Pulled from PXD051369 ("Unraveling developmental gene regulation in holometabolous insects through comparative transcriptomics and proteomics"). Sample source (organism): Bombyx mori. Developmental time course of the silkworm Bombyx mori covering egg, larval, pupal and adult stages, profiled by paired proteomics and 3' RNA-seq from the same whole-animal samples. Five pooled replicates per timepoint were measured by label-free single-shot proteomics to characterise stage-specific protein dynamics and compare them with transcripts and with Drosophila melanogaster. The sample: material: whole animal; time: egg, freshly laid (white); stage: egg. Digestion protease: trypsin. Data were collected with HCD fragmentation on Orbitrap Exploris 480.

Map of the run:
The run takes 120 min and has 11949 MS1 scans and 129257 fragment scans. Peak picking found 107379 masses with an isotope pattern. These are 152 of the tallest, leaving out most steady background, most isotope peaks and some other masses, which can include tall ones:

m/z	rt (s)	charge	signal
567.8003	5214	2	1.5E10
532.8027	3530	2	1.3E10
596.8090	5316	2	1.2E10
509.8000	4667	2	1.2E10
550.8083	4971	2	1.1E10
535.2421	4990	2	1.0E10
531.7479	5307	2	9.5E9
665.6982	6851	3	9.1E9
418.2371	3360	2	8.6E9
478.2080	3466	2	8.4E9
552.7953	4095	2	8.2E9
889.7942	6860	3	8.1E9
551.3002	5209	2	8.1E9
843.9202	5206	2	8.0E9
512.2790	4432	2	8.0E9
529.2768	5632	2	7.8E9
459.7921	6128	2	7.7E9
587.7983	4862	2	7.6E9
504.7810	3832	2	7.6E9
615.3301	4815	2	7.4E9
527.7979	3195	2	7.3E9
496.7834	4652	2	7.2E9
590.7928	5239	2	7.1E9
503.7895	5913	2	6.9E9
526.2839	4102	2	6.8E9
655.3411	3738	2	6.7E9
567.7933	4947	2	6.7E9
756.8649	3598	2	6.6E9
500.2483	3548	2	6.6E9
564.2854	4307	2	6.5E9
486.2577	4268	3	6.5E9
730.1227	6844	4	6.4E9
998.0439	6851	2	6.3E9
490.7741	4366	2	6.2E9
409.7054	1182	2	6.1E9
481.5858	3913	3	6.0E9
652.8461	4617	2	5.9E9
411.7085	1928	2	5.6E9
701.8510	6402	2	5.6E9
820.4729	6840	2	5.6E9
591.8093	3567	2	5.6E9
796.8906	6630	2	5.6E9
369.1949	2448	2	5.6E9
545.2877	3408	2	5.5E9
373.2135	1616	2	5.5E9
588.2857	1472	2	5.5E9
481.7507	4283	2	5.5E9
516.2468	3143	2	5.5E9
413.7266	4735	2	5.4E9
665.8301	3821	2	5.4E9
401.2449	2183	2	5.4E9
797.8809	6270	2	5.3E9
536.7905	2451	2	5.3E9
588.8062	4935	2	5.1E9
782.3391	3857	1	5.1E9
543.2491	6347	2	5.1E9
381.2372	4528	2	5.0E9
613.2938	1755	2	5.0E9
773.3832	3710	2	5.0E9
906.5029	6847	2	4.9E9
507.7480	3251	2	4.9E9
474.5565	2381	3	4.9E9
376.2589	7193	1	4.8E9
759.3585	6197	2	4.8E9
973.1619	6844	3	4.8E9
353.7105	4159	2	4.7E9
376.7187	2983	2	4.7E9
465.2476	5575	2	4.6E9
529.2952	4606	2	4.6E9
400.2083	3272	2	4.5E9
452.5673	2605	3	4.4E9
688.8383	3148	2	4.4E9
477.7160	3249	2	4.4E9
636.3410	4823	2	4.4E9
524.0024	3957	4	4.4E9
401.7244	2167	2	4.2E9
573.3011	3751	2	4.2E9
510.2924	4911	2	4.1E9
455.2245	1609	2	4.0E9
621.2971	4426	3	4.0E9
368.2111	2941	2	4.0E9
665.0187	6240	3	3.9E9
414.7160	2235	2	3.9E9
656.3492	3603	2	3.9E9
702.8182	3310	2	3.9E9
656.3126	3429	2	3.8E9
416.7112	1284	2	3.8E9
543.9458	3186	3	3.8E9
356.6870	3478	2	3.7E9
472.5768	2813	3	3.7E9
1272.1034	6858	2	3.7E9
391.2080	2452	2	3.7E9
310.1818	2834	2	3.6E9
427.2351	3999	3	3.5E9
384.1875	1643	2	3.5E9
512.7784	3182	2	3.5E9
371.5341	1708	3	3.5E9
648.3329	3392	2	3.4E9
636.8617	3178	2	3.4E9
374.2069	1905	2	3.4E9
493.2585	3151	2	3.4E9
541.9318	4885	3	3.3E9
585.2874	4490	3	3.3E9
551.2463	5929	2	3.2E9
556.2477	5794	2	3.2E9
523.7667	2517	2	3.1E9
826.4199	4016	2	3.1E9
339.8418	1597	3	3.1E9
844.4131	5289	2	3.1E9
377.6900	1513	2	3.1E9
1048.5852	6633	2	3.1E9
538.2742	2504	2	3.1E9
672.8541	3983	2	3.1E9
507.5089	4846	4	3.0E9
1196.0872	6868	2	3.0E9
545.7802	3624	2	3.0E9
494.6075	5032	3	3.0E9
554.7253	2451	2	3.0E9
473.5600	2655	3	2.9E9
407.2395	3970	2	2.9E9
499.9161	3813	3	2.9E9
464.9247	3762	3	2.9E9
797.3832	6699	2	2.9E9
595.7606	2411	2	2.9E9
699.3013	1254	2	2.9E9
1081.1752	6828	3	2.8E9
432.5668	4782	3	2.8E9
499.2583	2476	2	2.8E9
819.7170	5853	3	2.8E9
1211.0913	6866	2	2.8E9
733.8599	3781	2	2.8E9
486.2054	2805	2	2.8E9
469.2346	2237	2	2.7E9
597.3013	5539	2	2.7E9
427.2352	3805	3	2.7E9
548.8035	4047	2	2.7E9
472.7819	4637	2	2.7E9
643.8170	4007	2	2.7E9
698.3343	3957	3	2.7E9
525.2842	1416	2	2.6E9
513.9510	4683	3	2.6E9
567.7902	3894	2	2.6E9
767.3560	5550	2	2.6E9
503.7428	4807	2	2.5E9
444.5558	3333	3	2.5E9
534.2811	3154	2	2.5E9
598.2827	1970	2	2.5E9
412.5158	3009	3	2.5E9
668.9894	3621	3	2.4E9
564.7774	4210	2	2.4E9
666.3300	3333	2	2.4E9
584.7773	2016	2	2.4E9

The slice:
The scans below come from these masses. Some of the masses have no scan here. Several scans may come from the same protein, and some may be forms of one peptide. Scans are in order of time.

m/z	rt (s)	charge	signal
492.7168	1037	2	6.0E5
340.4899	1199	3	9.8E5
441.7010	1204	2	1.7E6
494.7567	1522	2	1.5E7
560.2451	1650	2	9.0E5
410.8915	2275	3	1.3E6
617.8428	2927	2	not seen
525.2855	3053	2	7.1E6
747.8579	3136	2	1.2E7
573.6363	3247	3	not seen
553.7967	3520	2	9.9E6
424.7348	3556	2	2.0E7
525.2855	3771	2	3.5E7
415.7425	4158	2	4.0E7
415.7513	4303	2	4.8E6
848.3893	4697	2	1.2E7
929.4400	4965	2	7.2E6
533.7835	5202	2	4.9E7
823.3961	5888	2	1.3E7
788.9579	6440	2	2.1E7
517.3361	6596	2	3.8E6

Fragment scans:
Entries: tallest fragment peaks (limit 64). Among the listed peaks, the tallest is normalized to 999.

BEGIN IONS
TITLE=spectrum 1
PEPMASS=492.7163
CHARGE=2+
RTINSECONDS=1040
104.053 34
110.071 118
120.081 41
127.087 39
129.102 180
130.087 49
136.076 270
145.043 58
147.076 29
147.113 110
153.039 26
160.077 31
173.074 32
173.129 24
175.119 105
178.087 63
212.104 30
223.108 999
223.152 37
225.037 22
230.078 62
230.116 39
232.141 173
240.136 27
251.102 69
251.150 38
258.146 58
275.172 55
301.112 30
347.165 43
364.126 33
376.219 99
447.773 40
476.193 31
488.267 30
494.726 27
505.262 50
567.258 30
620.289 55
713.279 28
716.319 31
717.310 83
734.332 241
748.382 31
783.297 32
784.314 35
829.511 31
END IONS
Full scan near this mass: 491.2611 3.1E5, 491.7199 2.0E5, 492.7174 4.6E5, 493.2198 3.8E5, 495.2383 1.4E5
ID: SYNDETQK
How sure: very strong, 99%
Protein: Glucosidase 2 subunit beta (101746261, L8B6C5)
What each peak is: 129.102 -> y1-H2O; 130.087 -> y1-NH3; 136.076 -> Imm-Y; 147.113 -> y1; 223.108 -> a2; 230.078 -> internal ND; 251.102 -> b2; 258.146 -> y2-NH3; 275.172 -> y2; 376.219 -> y3; 505.262 -> y4; 620.289 -> y5; 716.319 -> y6-H2O; 717.310 -> y6-NH3; 734.332 -> y6

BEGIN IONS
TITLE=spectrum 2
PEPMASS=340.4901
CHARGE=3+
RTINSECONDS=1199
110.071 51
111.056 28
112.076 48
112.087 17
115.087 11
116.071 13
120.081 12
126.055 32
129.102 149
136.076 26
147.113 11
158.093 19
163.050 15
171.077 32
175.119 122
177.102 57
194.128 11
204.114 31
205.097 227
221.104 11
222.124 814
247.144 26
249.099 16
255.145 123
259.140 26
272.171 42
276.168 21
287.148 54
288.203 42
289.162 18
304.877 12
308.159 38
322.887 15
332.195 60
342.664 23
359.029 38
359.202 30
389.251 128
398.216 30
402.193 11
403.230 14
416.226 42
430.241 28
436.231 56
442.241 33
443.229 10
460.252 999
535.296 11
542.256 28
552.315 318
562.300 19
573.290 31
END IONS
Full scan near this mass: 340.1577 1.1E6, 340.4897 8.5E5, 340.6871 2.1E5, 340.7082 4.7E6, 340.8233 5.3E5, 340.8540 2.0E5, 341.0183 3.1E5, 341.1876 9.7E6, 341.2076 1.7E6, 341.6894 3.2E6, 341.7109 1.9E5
ID: ESTEHFNR
How sure: strong, 90%
Protein: Glucosidase 2 subunit beta (101746261, L8B6C5)
What each peak is: 110.071 -> Imm-H; 112.087 -> Imm-R-NH3; 120.081 -> Imm-F; 158.093 -> y1-NH3; 175.119 -> y1; 287.148 -> y4^2; 289.162 -> y2; 342.664 -> y5-H2O^2; 402.193 -> y6^2; 436.231 -> y3; 573.290 -> y4

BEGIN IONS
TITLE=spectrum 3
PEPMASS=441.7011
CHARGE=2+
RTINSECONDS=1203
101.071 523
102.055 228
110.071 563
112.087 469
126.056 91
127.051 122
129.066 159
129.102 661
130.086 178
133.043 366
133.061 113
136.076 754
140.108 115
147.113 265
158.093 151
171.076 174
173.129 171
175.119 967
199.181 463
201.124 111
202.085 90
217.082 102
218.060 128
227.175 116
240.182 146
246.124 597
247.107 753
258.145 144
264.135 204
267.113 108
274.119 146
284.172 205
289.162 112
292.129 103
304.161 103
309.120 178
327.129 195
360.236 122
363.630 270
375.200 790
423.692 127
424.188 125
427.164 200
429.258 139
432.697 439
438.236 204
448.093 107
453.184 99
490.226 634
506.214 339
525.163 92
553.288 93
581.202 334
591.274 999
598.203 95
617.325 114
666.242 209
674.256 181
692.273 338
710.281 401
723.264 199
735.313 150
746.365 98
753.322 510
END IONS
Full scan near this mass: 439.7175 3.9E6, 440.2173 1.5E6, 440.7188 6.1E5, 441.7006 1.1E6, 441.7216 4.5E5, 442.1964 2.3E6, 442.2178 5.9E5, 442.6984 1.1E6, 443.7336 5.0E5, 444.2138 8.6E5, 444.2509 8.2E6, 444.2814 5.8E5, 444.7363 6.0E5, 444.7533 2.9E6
ID: QYTDAER
How sure: strong, 90%
Protein: Glucosidase 2 subunit beta (101746261, L8B6C5)
What each peak is: 101.071 -> a1; 102.055 -> Imm-E; 112.087 -> Imm-R-NH3; 136.076 -> Imm-Y; 158.093 -> y1-NH3; 175.119 -> y1; 264.135 -> a2; 274.119 -> b2-H2O; 292.129 -> b2; 304.161 -> y2; 375.200 -> y3; 432.697 -> parent-H2O^2; 490.226 -> y4; 591.274 -> y5

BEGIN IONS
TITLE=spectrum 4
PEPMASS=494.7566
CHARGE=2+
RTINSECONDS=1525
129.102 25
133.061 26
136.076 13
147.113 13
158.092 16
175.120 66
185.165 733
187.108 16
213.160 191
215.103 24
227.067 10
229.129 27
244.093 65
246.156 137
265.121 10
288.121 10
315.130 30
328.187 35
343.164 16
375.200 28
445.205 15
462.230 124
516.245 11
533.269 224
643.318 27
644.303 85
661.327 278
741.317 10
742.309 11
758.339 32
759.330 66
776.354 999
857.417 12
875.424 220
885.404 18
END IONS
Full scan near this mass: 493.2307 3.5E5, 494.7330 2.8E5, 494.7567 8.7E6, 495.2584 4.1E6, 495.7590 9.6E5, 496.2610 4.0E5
ID: IVDQASEAR
How sure: very strong, 99%
Protein: Glucosidase 2 subunit beta (101746261, L8B6C5)
What each peak is: 158.092 -> y1-NH3; 175.120 -> y1; 185.165 -> a2; 187.108 -> internal VD-CO; 213.160 -> b2; 215.103 -> internal VD; 229.129 -> y2-NH3; 244.093 -> internal DQ; 246.156 -> y2; 288.121 -> internal ASE; 315.130 -> internal DQA; 328.187 -> b3; 343.164 -> internal VDQ; 375.200 -> y3; 445.205 -> y4-NH3; 462.230 -> y4; 516.245 -> y5-NH3; 533.269 -> y5; 643.318 -> y6-H2O; 644.303 -> y6-NH3; 661.327 -> y6; 758.339 -> y7-H2O; 759.330 -> y7-NH3; 776.354 -> y7; 857.417 -> y8-H2O; 875.424 -> y8

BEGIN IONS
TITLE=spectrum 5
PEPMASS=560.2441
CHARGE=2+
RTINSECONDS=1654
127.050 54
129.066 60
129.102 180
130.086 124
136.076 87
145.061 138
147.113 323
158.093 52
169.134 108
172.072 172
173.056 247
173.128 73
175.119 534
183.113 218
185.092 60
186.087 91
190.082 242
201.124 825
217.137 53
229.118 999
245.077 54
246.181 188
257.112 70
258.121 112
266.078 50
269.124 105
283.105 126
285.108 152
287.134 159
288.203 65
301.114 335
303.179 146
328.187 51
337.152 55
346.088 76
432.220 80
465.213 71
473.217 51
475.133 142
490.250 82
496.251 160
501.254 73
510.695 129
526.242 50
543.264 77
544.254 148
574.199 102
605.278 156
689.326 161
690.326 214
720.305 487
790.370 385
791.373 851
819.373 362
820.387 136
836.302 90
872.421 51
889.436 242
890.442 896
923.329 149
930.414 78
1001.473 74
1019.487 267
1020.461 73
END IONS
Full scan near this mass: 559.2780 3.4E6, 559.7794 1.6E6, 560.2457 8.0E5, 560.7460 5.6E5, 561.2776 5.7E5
ID: DGQVDDDEVK
How sure: very strong, 99%
Protein: Glucosidase 2 subunit beta (101746261, L8B6C5)
What each peak is: 129.102 -> y1-H2O; 130.086 -> y1-NH3; 145.061 -> a2; 147.113 -> y1; 173.056 -> b2; 246.181 -> y2; 283.105 -> b3-H2O; 301.114 -> b3; 346.088 -> internal DDD; 465.213 -> y8-H2O^2; 475.133 -> internal DDDE; 490.250 -> y4; 605.278 -> y5; 720.305 -> y6; 819.373 -> y7; 930.414 -> y8-NH3

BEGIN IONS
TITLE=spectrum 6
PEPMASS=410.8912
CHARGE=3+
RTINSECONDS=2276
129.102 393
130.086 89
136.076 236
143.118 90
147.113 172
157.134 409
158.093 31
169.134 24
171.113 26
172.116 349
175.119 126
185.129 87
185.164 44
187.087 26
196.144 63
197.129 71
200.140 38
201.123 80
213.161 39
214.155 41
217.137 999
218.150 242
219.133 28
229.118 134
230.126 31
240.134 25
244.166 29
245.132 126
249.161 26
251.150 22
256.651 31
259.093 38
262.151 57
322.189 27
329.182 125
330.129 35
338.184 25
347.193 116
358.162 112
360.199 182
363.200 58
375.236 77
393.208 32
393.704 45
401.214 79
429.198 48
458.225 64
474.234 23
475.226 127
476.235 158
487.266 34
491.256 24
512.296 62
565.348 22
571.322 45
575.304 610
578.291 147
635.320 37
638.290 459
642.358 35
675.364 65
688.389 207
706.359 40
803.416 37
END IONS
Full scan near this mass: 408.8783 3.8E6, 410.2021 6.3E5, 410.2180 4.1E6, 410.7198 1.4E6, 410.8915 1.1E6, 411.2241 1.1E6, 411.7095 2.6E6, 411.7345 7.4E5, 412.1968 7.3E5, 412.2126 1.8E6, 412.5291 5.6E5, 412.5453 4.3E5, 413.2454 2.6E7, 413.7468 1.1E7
ID: EKGLQYHLSR
How sure: strong, 85%
Also possible: other - very weak, 15%
Protein: long-chain-fatty-acid--CoA ligase (A0A8R2DND5)
What each peak is: 136.076 -> Imm-Y; 158.093 -> y1-NH3; 175.119 -> y1; 240.134 -> b2-H2O; 256.651 -> y4^2; 262.151 -> y2; 338.184 -> y5^2; 375.236 -> y3; 393.208 -> y6-H2O^2; 393.704 -> y6-NH3^2; 487.266 -> y8^2; 512.296 -> y4; 675.364 -> y5; 803.416 -> y6

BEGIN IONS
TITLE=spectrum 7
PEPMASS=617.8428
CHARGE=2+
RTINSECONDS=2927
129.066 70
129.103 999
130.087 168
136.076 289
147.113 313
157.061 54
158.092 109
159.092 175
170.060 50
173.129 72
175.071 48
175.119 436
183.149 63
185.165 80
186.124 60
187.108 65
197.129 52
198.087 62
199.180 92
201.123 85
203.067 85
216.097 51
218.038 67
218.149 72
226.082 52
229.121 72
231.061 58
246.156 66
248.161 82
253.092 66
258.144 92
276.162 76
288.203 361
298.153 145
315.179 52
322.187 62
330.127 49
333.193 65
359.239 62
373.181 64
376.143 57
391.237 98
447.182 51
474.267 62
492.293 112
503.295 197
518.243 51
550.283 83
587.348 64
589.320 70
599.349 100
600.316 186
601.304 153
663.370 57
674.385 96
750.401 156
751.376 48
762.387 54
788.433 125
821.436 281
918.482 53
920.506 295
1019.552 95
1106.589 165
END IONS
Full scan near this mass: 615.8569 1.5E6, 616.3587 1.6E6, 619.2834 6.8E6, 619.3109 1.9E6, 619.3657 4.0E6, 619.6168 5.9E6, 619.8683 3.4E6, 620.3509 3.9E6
ID: KWVASLGSSATK
How sure: very strong, 99%
Protein: long-chain-fatty-acid--CoA ligase (A0A8R2DND5)
What each peak is: 129.103 -> y1-H2O; 130.087 -> y1-NH3; 147.113 -> y1; 159.092 -> Imm-W; 248.161 -> y2; 258.144 -> internal VAS; 298.153 -> b2-NH3; 315.179 -> b2; 550.283 -> y6; 663.370 -> y7; 750.401 -> y8; 821.436 -> y9; 920.506 -> y10; 1106.589 -> y11

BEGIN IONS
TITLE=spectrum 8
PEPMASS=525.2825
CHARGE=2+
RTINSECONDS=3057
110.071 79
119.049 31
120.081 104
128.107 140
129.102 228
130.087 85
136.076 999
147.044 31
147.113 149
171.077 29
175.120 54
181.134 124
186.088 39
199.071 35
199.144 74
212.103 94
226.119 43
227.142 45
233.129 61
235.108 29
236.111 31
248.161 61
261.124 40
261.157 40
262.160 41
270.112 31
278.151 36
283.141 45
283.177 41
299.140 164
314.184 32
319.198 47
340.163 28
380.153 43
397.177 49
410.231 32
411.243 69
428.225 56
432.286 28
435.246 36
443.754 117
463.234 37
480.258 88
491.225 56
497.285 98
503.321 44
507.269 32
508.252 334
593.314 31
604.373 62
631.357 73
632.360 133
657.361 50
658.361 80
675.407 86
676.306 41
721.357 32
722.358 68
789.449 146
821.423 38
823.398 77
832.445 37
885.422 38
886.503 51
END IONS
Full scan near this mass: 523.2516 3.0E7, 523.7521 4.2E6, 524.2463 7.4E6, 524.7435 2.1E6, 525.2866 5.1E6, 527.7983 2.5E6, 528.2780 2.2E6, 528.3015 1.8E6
ID: YPNATALATK
How sure: strong, 90%
Protein: long-chain-fatty-acid--CoA ligase (A0A8R2DND5)
What each peak is: 129.102 -> y1-H2O; 130.087 -> y1-NH3; 136.076 -> Imm-Y; 147.113 -> y1; 233.129 -> a2; 248.161 -> y2; 261.124 -> b2; 283.141 -> internal PNA; 319.198 -> y3; 432.286 -> y4; 435.246 -> y9-NH3^2; 443.754 -> y9^2; 503.321 -> y5; 604.373 -> y6; 675.407 -> y7; 789.449 -> y8; 886.503 -> y9

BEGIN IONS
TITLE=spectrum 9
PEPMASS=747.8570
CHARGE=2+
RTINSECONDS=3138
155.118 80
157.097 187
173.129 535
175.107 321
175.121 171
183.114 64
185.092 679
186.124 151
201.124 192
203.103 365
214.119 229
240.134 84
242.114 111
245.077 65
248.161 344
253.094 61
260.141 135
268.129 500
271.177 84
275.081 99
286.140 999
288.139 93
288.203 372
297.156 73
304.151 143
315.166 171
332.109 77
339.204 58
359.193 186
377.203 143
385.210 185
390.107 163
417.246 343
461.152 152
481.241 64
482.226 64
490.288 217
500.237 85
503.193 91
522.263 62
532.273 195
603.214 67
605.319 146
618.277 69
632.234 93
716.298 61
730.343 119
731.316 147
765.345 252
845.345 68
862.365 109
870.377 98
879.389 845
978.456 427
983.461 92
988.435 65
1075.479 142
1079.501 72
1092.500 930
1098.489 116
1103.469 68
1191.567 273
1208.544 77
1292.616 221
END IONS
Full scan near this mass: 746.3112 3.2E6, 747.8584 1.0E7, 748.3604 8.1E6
ID: TTTVNVNC[Carbamidomethyl]DLETK
How sure: very strong, 99%
Protein: Glucosidase 2 subunit beta (101746261, L8B6C5)
What each peak is: 173.129 -> internal TV-CO; 175.107 -> a2; 183.114 -> internal TV-H2O; 185.092 -> b2-H2O; 186.124 -> internal VN-CO; 201.124 -> internal TV; 203.103 -> b2; 214.119 -> internal VN; 248.161 -> y2; 275.081 -> internal NC[Carbamidomethyl]; 286.140 -> b3-H2O; 297.156 -> internal TVN-H2O; 304.151 -> b3; 315.166 -> internal TVN; 359.193 -> y3-H2O; 377.203 -> y3; 385.210 -> b4-H2O; 390.107 -> internal NC[Carbamidomethyl]D; 490.288 -> y4; 500.237 -> b5-NH3; 503.193 -> internal NC[Carbamidomethyl]DL; 605.319 -> y5; 765.345 -> y6; 862.365 -> y7-NH3; 879.389 -> y7; 978.456 -> y8; 1075.479 -> y9-NH3; 1092.500 -> y9; 1191.567 -> y10; 1292.616 -> y11

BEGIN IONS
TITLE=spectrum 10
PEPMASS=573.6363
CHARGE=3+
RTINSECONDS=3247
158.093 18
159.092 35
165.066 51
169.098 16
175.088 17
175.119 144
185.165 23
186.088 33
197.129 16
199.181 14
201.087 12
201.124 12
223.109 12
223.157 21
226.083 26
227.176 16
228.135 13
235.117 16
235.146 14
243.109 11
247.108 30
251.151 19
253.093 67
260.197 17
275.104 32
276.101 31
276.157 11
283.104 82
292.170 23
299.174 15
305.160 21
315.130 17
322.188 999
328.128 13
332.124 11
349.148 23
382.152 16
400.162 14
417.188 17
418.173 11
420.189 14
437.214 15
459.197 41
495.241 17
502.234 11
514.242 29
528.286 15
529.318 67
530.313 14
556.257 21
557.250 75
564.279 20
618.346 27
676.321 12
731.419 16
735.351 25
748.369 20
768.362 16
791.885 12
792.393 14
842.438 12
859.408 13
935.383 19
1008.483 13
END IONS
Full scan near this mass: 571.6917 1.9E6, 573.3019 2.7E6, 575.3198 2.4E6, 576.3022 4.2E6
ID: KRNEMAEQLTQLEK picked at isotope +1
How sure: moderate, 70%
Also possible: other - very weak, 30%
Protein: Glucosidase 2 subunit beta (101746261, L8B6C5), if the peptide is right
What each peak is: 276.157 -> y2; 528.286 -> b4; 618.346 -> y5; 731.419 -> y6; 859.408 -> b7

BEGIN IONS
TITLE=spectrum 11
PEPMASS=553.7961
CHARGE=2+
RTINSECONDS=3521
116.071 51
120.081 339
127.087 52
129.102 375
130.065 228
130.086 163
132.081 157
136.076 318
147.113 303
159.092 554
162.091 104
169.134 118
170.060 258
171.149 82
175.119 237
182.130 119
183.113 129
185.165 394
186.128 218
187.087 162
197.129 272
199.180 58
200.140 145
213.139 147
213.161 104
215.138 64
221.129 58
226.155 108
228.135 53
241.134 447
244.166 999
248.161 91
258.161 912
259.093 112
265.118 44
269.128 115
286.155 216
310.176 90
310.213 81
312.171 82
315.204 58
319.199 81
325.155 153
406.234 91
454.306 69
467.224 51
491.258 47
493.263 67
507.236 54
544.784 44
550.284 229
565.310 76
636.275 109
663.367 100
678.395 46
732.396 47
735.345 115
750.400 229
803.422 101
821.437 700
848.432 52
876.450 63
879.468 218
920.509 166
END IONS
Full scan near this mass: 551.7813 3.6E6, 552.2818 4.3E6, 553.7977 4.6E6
Compared with scan 7, this peptide measures about 128.09 Da lighter. Recurring here: that scan's y1, y2, y6, y7, y8, y9 and y10.
ID: WVASLGSSATK
How sure: very strong, 99%
Protein: long-chain-fatty-acid--CoA ligase (A0A8R2DND5)
What each peak is: 129.102 -> y1-H2O; 130.086 -> y1-NH3; 147.113 -> y1; 159.092 -> Imm-W; 248.161 -> y2; 258.161 -> a2; 286.155 -> b2; 319.199 -> y3; 406.234 -> y4; 493.263 -> y5; 550.284 -> y6; 663.367 -> y7; 732.396 -> y8-H2O; 750.400 -> y8; 803.422 -> y9-H2O; 821.437 -> y9; 920.509 -> y10

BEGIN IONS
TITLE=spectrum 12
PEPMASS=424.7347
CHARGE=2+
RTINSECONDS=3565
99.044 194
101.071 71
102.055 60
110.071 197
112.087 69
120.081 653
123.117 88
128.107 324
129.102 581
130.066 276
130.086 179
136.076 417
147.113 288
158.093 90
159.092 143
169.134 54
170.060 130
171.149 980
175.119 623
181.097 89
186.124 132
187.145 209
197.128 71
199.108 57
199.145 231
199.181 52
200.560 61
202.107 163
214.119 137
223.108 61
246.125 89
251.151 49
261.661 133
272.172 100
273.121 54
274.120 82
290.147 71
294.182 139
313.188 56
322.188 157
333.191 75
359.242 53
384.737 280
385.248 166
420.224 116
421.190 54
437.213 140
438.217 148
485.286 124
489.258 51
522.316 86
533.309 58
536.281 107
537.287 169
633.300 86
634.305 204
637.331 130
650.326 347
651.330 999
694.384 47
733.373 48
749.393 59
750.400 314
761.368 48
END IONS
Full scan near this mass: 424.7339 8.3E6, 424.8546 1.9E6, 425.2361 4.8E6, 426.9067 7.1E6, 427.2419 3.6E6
ID: VVNVFDR
How sure: very strong, 99%
Protein: Glucosidase 2 subunit beta (101746261, L8B6C5)
What each peak is: 112.087 -> Imm-R-NH3; 120.081 -> Imm-F; 158.093 -> y1-NH3; 171.149 -> a2; 175.119 -> y1; 199.145 -> b2; 273.121 -> y2-NH3; 290.147 -> y2; 313.188 -> b3; 437.213 -> y3; 536.281 -> y4; 633.300 -> y5-NH3; 650.326 -> y5; 749.393 -> y6

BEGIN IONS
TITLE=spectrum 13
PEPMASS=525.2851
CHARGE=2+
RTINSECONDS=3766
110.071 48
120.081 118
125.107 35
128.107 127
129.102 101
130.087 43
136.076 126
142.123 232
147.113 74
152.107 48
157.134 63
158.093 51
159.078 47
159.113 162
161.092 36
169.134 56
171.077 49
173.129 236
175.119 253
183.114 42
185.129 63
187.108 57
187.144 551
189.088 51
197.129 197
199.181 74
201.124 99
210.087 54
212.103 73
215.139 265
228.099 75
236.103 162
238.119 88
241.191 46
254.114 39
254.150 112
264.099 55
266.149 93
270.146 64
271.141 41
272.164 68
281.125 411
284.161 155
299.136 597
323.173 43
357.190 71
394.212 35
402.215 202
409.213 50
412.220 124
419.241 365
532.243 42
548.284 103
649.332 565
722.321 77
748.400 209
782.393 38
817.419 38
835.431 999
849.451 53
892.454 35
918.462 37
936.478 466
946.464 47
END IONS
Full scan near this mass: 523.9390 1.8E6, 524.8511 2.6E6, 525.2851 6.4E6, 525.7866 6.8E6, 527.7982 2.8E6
ID: ITSVTEPFR
How sure: very strong, 99%
Protein: Glucosidase 2 subunit beta (101746261, L8B6C5)
What each peak is: 120.081 -> Imm-F; 158.093 -> y1-NH3; 159.113 -> internal SV-CO; 161.092 -> internal TS-CO; 171.077 -> internal TS-H2O; 173.129 -> internal VT-CO; 175.119 -> y1; 183.114 -> internal VT-H2O; 187.108 -> internal SV; 187.144 -> a2; 189.088 -> internal TS; 197.129 -> b2-H2O; 201.124 -> internal VT; 215.139 -> b2; 284.161 -> b3-H2O; 402.215 -> y3-NH3; 409.213 -> y7-H2O^2; 419.241 -> y3; 548.284 -> y4; 649.332 -> y5; 748.400 -> y6; 817.419 -> y7-H2O; 835.431 -> y7; 918.462 -> y8-H2O; 936.478 -> y8

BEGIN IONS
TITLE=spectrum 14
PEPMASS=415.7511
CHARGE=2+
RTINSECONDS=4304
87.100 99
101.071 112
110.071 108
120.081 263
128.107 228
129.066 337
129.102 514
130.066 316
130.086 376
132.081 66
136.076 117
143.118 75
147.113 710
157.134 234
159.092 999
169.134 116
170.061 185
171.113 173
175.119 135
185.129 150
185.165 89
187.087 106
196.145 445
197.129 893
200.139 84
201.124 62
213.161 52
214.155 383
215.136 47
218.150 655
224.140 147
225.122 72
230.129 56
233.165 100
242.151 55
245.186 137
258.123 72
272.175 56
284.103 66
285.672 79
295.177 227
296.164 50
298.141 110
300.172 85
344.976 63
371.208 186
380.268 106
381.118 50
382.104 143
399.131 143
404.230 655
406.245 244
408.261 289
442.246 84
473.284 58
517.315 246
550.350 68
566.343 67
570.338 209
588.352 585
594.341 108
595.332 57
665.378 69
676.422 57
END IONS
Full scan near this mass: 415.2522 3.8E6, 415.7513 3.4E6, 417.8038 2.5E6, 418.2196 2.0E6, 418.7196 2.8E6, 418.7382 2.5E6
ID: QIALWAK picked at isotope +1
How sure: very strong, 99%
Protein: long-chain-fatty-acid--CoA ligase (A0A8R2DND5)
What each peak is: 101.071 -> a1; 129.102 -> y1-H2O; 130.086 -> y1-NH3; 147.113 -> y1; 157.134 -> internal IA-CO; 159.092 -> Imm-W; 185.129 -> internal IA; 200.139 -> y2-H2O; 201.124 -> y2-NH3; 214.155 -> a2; 218.150 -> y2; 224.140 -> b2-H2O; 225.122 -> b2-NH3; 230.129 -> internal WA-CO; 242.151 -> b2; 258.123 -> internal WA; 272.175 -> internal LW-CO; 295.177 -> b3-H2O; 296.164 -> b3-NH3; 300.172 -> internal LW; 371.208 -> internal ALW; 404.230 -> y3; 406.245 -> parent-H2O^2; 408.261 -> b4-H2O; 442.246 -> internal ALWA; 517.315 -> y4; 588.352 -> y5; 594.341 -> b5-H2O; 665.378 -> b6-H2O

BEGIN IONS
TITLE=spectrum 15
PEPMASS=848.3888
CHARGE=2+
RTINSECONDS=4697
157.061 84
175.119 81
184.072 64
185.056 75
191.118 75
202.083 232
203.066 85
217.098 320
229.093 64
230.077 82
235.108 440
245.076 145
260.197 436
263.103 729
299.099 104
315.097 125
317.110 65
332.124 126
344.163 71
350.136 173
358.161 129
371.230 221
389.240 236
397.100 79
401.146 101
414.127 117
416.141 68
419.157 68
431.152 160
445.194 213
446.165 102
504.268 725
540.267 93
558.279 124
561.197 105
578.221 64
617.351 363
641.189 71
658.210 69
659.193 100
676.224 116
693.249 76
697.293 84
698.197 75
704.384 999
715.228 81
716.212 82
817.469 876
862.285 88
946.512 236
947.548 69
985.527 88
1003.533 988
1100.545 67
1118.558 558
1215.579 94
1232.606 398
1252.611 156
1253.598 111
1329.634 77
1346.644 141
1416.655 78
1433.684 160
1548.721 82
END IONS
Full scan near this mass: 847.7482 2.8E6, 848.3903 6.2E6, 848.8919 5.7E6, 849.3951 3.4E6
ID: FDSNNDGELSIDEIK
How sure: very strong, 99%
Protein: Glucosidase 2 subunit beta (101746261, L8B6C5)
What each peak is: 184.072 -> internal SN-H2O; 185.056 -> internal DS-H2O; 202.083 -> internal SN; 203.066 -> internal DS; 229.093 -> internal NN; 230.077 -> internal ND; 235.108 -> a2; 245.076 -> internal DE; 260.197 -> y2; 263.103 -> b2; 299.099 -> internal DSN-H2O; 317.110 -> internal DSN; 332.124 -> b3-H2O; 350.136 -> b3; 358.161 -> internal IDE; 371.230 -> y3-H2O; 389.240 -> y3; 401.146 -> internal NNDG; 416.141 -> internal NDGE; 431.152 -> internal DSNN; 445.194 -> internal SIDE; 446.165 -> b4-H2O; 504.268 -> y4; 561.197 -> b5-NH3; 578.221 -> b5; 617.351 -> y5; 676.224 -> b6-NH3; 693.249 -> b6; 704.384 -> y6; 817.469 -> y7; 862.285 -> b8-NH3; 946.512 -> y8; 985.527 -> y9-H2O; 1003.533 -> y9; 1100.545 -> y10-H2O; 1118.558 -> y10; 1215.579 -> y11-NH3; 1232.606 -> y11; 1346.644 -> y12; 1416.655 -> y13-NH3; 1433.684 -> y13

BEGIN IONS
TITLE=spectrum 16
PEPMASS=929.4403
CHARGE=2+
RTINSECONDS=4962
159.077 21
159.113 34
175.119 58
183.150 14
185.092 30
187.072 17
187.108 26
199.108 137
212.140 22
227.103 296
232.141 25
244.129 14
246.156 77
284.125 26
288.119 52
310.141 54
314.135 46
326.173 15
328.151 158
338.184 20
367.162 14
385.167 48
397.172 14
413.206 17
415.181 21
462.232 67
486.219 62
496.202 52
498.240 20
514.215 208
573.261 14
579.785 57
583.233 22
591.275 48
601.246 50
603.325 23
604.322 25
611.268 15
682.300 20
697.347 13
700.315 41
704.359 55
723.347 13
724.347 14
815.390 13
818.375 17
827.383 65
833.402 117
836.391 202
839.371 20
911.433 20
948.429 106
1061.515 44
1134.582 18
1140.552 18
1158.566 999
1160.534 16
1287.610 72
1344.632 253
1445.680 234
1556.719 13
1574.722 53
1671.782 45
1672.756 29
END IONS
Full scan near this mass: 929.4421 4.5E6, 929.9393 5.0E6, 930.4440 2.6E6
ID: VSPETGEPLDELESEAR
How sure: very strong, 99%
Protein: long-chain-fatty-acid--CoA ligase (A0A8R2DND5)
What each peak is: 159.077 -> internal TG; 159.113 -> a2; 175.119 -> y1; 185.092 -> internal SP; 187.072 -> internal GE; 187.108 -> b2; 199.108 -> internal PE-CO; 227.103 -> internal PE; 246.156 -> y2; 284.125 -> internal GEP; 288.119 -> internal ETG; 310.141 -> internal PET-H2O; 314.135 -> internal SPE; 326.173 -> internal PLD; 328.151 -> internal PET; 413.206 -> b4; 415.181 -> internal SPET; 462.232 -> y4; 514.215 -> internal PETGE; 573.261 -> y5-H2O; 579.785 -> y10^2; 591.275 -> y5; 611.268 -> internal PETGEP; 682.300 -> b7-H2O; 700.315 -> b7; 704.359 -> y6; 723.347 -> y13^2; 815.390 -> y7-H2O; 827.383 -> y15-H2O^2; 833.402 -> y7; 836.391 -> y15^2; 948.429 -> y8; 1061.515 -> y9; 1140.552 -> y10-H2O; 1158.566 -> y10; 1287.610 -> y11; 1344.632 -> y12; 1445.680 -> y13; 1556.719 -> y14-H2O; 1574.722 -> y14; 1671.782 -> y15

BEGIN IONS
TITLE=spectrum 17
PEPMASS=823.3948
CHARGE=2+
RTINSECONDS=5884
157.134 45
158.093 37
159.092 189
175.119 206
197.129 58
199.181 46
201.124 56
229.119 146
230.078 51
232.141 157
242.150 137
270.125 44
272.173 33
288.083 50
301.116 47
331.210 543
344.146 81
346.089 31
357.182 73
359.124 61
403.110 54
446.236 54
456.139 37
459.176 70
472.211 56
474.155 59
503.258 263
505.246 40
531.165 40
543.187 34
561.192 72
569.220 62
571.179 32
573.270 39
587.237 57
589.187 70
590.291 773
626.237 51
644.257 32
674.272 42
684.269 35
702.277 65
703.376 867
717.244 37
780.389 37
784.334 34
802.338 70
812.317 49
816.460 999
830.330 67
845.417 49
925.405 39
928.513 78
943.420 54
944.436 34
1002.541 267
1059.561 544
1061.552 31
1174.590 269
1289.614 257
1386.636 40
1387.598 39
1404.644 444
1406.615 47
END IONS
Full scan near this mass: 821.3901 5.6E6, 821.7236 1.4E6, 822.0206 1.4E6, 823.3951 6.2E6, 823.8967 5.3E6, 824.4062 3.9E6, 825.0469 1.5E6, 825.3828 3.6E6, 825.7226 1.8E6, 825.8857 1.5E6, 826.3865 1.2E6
ID: GAIDDDGWLLSGDVGR
How sure: very strong, 99%
Protein: long-chain-fatty-acid--CoA ligase (A0A8R2DND5)
What each peak is: 158.093 -> y1-NH3; 159.092 -> Imm-W; 175.119 -> y1; 201.124 -> internal LS; 229.119 -> internal ID; 232.141 -> y2; 242.150 -> b3; 288.083 -> internal DDG; 331.210 -> y3; 344.146 -> internal IDD; 346.089 -> internal DDD; 403.110 -> internal DDDG; 446.236 -> y4; 459.176 -> internal IDDD; 503.258 -> y5; 569.220 -> b6-H2O; 573.270 -> y6-NH3; 587.237 -> b6; 590.291 -> y6; 644.257 -> b7; 703.376 -> y7; 802.338 -> a8; 812.317 -> b8-H2O; 816.460 -> y8; 830.330 -> b8; 925.405 -> b9-H2O; 943.420 -> b9; 1002.541 -> y9; 1059.561 -> y10; 1174.590 -> y11; 1289.614 -> y12; 1386.636 -> y13-H2O; 1404.644 -> y13

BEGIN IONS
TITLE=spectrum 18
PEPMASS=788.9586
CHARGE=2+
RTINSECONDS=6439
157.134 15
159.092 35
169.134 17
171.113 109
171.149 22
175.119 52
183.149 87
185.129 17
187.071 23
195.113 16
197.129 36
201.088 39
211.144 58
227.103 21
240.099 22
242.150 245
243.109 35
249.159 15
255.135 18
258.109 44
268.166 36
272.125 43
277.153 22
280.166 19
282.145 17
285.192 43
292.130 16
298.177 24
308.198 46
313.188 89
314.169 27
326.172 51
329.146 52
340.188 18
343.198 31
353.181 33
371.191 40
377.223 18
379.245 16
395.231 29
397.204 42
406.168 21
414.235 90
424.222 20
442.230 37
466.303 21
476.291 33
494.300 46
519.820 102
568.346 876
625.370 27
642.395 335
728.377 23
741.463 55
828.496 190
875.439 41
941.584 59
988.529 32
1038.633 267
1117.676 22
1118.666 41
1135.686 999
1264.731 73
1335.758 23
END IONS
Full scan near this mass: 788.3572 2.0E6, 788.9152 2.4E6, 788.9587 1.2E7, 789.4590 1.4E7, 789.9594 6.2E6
ID: GLAAEPPISVPGLLSR
How sure: very strong, 99%
Protein: long-chain-fatty-acid--CoA ligase (A0A8R2DND5)
What each peak is: 157.134 -> internal LA-CO; 169.134 -> internal VP-CO; 171.113 -> b2; 175.119 -> y1; 183.149 -> internal PI-CO; 185.129 -> internal LA; 195.113 -> internal PP; 197.129 -> internal VP; 201.088 -> internal AE; 211.144 -> internal PI; 227.103 -> internal EP; 242.150 -> b3; 268.166 -> internal PGL; 272.125 -> internal AAE; 280.166 -> internal PIS-H2O; 285.192 -> a4; 298.177 -> internal PIS; 308.198 -> internal PPI; 313.188 -> b4; 395.231 -> internal PPIS; 414.235 -> a5; 424.222 -> b5-H2O; 442.230 -> b5; 494.300 -> internal PPISV; 519.820 -> y10^2; 568.346 -> y11^2; 625.370 -> y6-NH3; 642.395 -> y6; 741.463 -> y7; 828.496 -> y8; 941.584 -> y9; 1038.633 -> y10; 1117.676 -> y11-H2O; 1118.666 -> y11-NH3; 1135.686 -> y11; 1264.731 -> y12; 1335.758 -> y13

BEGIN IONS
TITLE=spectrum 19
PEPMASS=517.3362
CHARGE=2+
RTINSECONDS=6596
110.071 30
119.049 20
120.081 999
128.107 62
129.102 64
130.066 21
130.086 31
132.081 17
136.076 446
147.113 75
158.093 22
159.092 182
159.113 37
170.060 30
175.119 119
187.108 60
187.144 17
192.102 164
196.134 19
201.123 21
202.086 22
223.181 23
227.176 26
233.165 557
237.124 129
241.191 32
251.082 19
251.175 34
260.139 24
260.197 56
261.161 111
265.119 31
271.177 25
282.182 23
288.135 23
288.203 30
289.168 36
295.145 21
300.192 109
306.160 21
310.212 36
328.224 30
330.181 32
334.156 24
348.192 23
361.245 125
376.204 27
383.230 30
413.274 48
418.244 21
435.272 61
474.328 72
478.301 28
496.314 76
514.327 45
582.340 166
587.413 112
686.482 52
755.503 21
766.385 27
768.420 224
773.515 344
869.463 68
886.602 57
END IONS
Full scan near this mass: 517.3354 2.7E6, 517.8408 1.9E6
ID: FLSVLLTLK
How sure: very strong, 99%
Protein: long-chain-fatty-acid--CoA ligase (A0A8R2DND5)
What each peak is: 120.081 -> Imm-F; 129.102 -> y1-H2O; 130.086 -> y1-NH3; 147.113 -> y1; 159.113 -> internal SV-CO; 187.108 -> internal SV; 201.123 -> internal LS; 227.176 -> internal LL; 233.165 -> a2; 260.197 -> y2; 261.161 -> b2; 282.182 -> internal LSV-H2O; 300.192 -> internal LSV; 310.212 -> internal LLT-H2O; 328.224 -> internal LLT; 330.181 -> b3-H2O; 348.192 -> b3; 361.245 -> y3; 413.274 -> internal LSVL; 474.328 -> y4; 587.413 -> y5; 686.482 -> y6; 755.503 -> y7-H2O; 773.515 -> y7; 886.602 -> y8
Looks chimeric with: YTWFFLR/2 at m/z 516.77, with 175.119 -> y1; 265.119 -> b2; 288.203 -> y2; 435.272 -> y3; 582.340 -> y4; 768.420 -> y5; 869.463 -> y6

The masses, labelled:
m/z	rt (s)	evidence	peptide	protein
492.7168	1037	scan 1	SYNDETQK	Glucosidase 2 subunit beta (L8B6C5)
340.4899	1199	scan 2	ESTEHFNR	Glucosidase 2 subunit beta (L8B6C5)
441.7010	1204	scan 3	QYTDAER	Glucosidase 2 subunit beta (L8B6C5)
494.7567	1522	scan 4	IVDQASEAR	Glucosidase 2 subunit beta (L8B6C5)
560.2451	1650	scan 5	DGQVDDDEVK	Glucosidase 2 subunit beta (L8B6C5)
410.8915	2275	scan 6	EKGLQYHLSR	long-chain-fatty-acid--CoA ligase (A0A8R2DND5)
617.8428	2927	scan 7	KWVASLGSSATK	long-chain-fatty-acid--CoA ligase (A0A8R2DND5)
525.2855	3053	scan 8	YPNATALATK	long-chain-fatty-acid--CoA ligase (A0A8R2DND5)
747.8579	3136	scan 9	TTTVNVNC[Carbamidomethyl]DLETK	Glucosidase 2 subunit beta (L8B6C5)
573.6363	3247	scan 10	KRNEMAEQLTQLEK picked at isotope +1 (uncertain)	Glucosidase 2 subunit beta (L8B6C5), if the peptide is right
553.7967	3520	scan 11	WVASLGSSATK	long-chain-fatty-acid--CoA ligase (A0A8R2DND5)
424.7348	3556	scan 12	VVNVFDR	Glucosidase 2 subunit beta (L8B6C5)
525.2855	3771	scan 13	ITSVTEPFR	Glucosidase 2 subunit beta (L8B6C5)
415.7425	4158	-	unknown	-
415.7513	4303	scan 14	QIALWAK picked at isotope +1	long-chain-fatty-acid--CoA ligase (A0A8R2DND5)
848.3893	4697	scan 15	FDSNNDGELSIDEIK	Glucosidase 2 subunit beta (L8B6C5)
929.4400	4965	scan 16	VSPETGEPLDELESEAR	long-chain-fatty-acid--CoA ligase (A0A8R2DND5)
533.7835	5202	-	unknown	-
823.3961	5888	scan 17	GAIDDDGWLLSGDVGR	long-chain-fatty-acid--CoA ligase (A0A8R2DND5)
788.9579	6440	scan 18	GLAAEPPISVPGLLSR	long-chain-fatty-acid--CoA ligase (A0A8R2DND5)
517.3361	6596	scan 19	FLSVLLTLK	long-chain-fatty-acid--CoA ligase (A0A8R2DND5)

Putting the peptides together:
- Scans 1, 2, 3, 4, 5, 9, 12, 13 and 15: 9 peptides of Glucosidase 2 subunit beta (101746261, L8B6C5). These scans cover residues 227-256, 259-268, 354-370, 372-378 and 474-495 of its 523 residues. Scan 10 may belong here too.
- Scans 6, 7, 8, 11, 14, 16, 17, 18 and 19: 9 peptides of long-chain-fatty-acid--CoA ligase (A0A8R2DND5). These scans cover residues 72-87, 92-101, 374-390, 537-552, 605-613 and 616-644 of its 720 residues.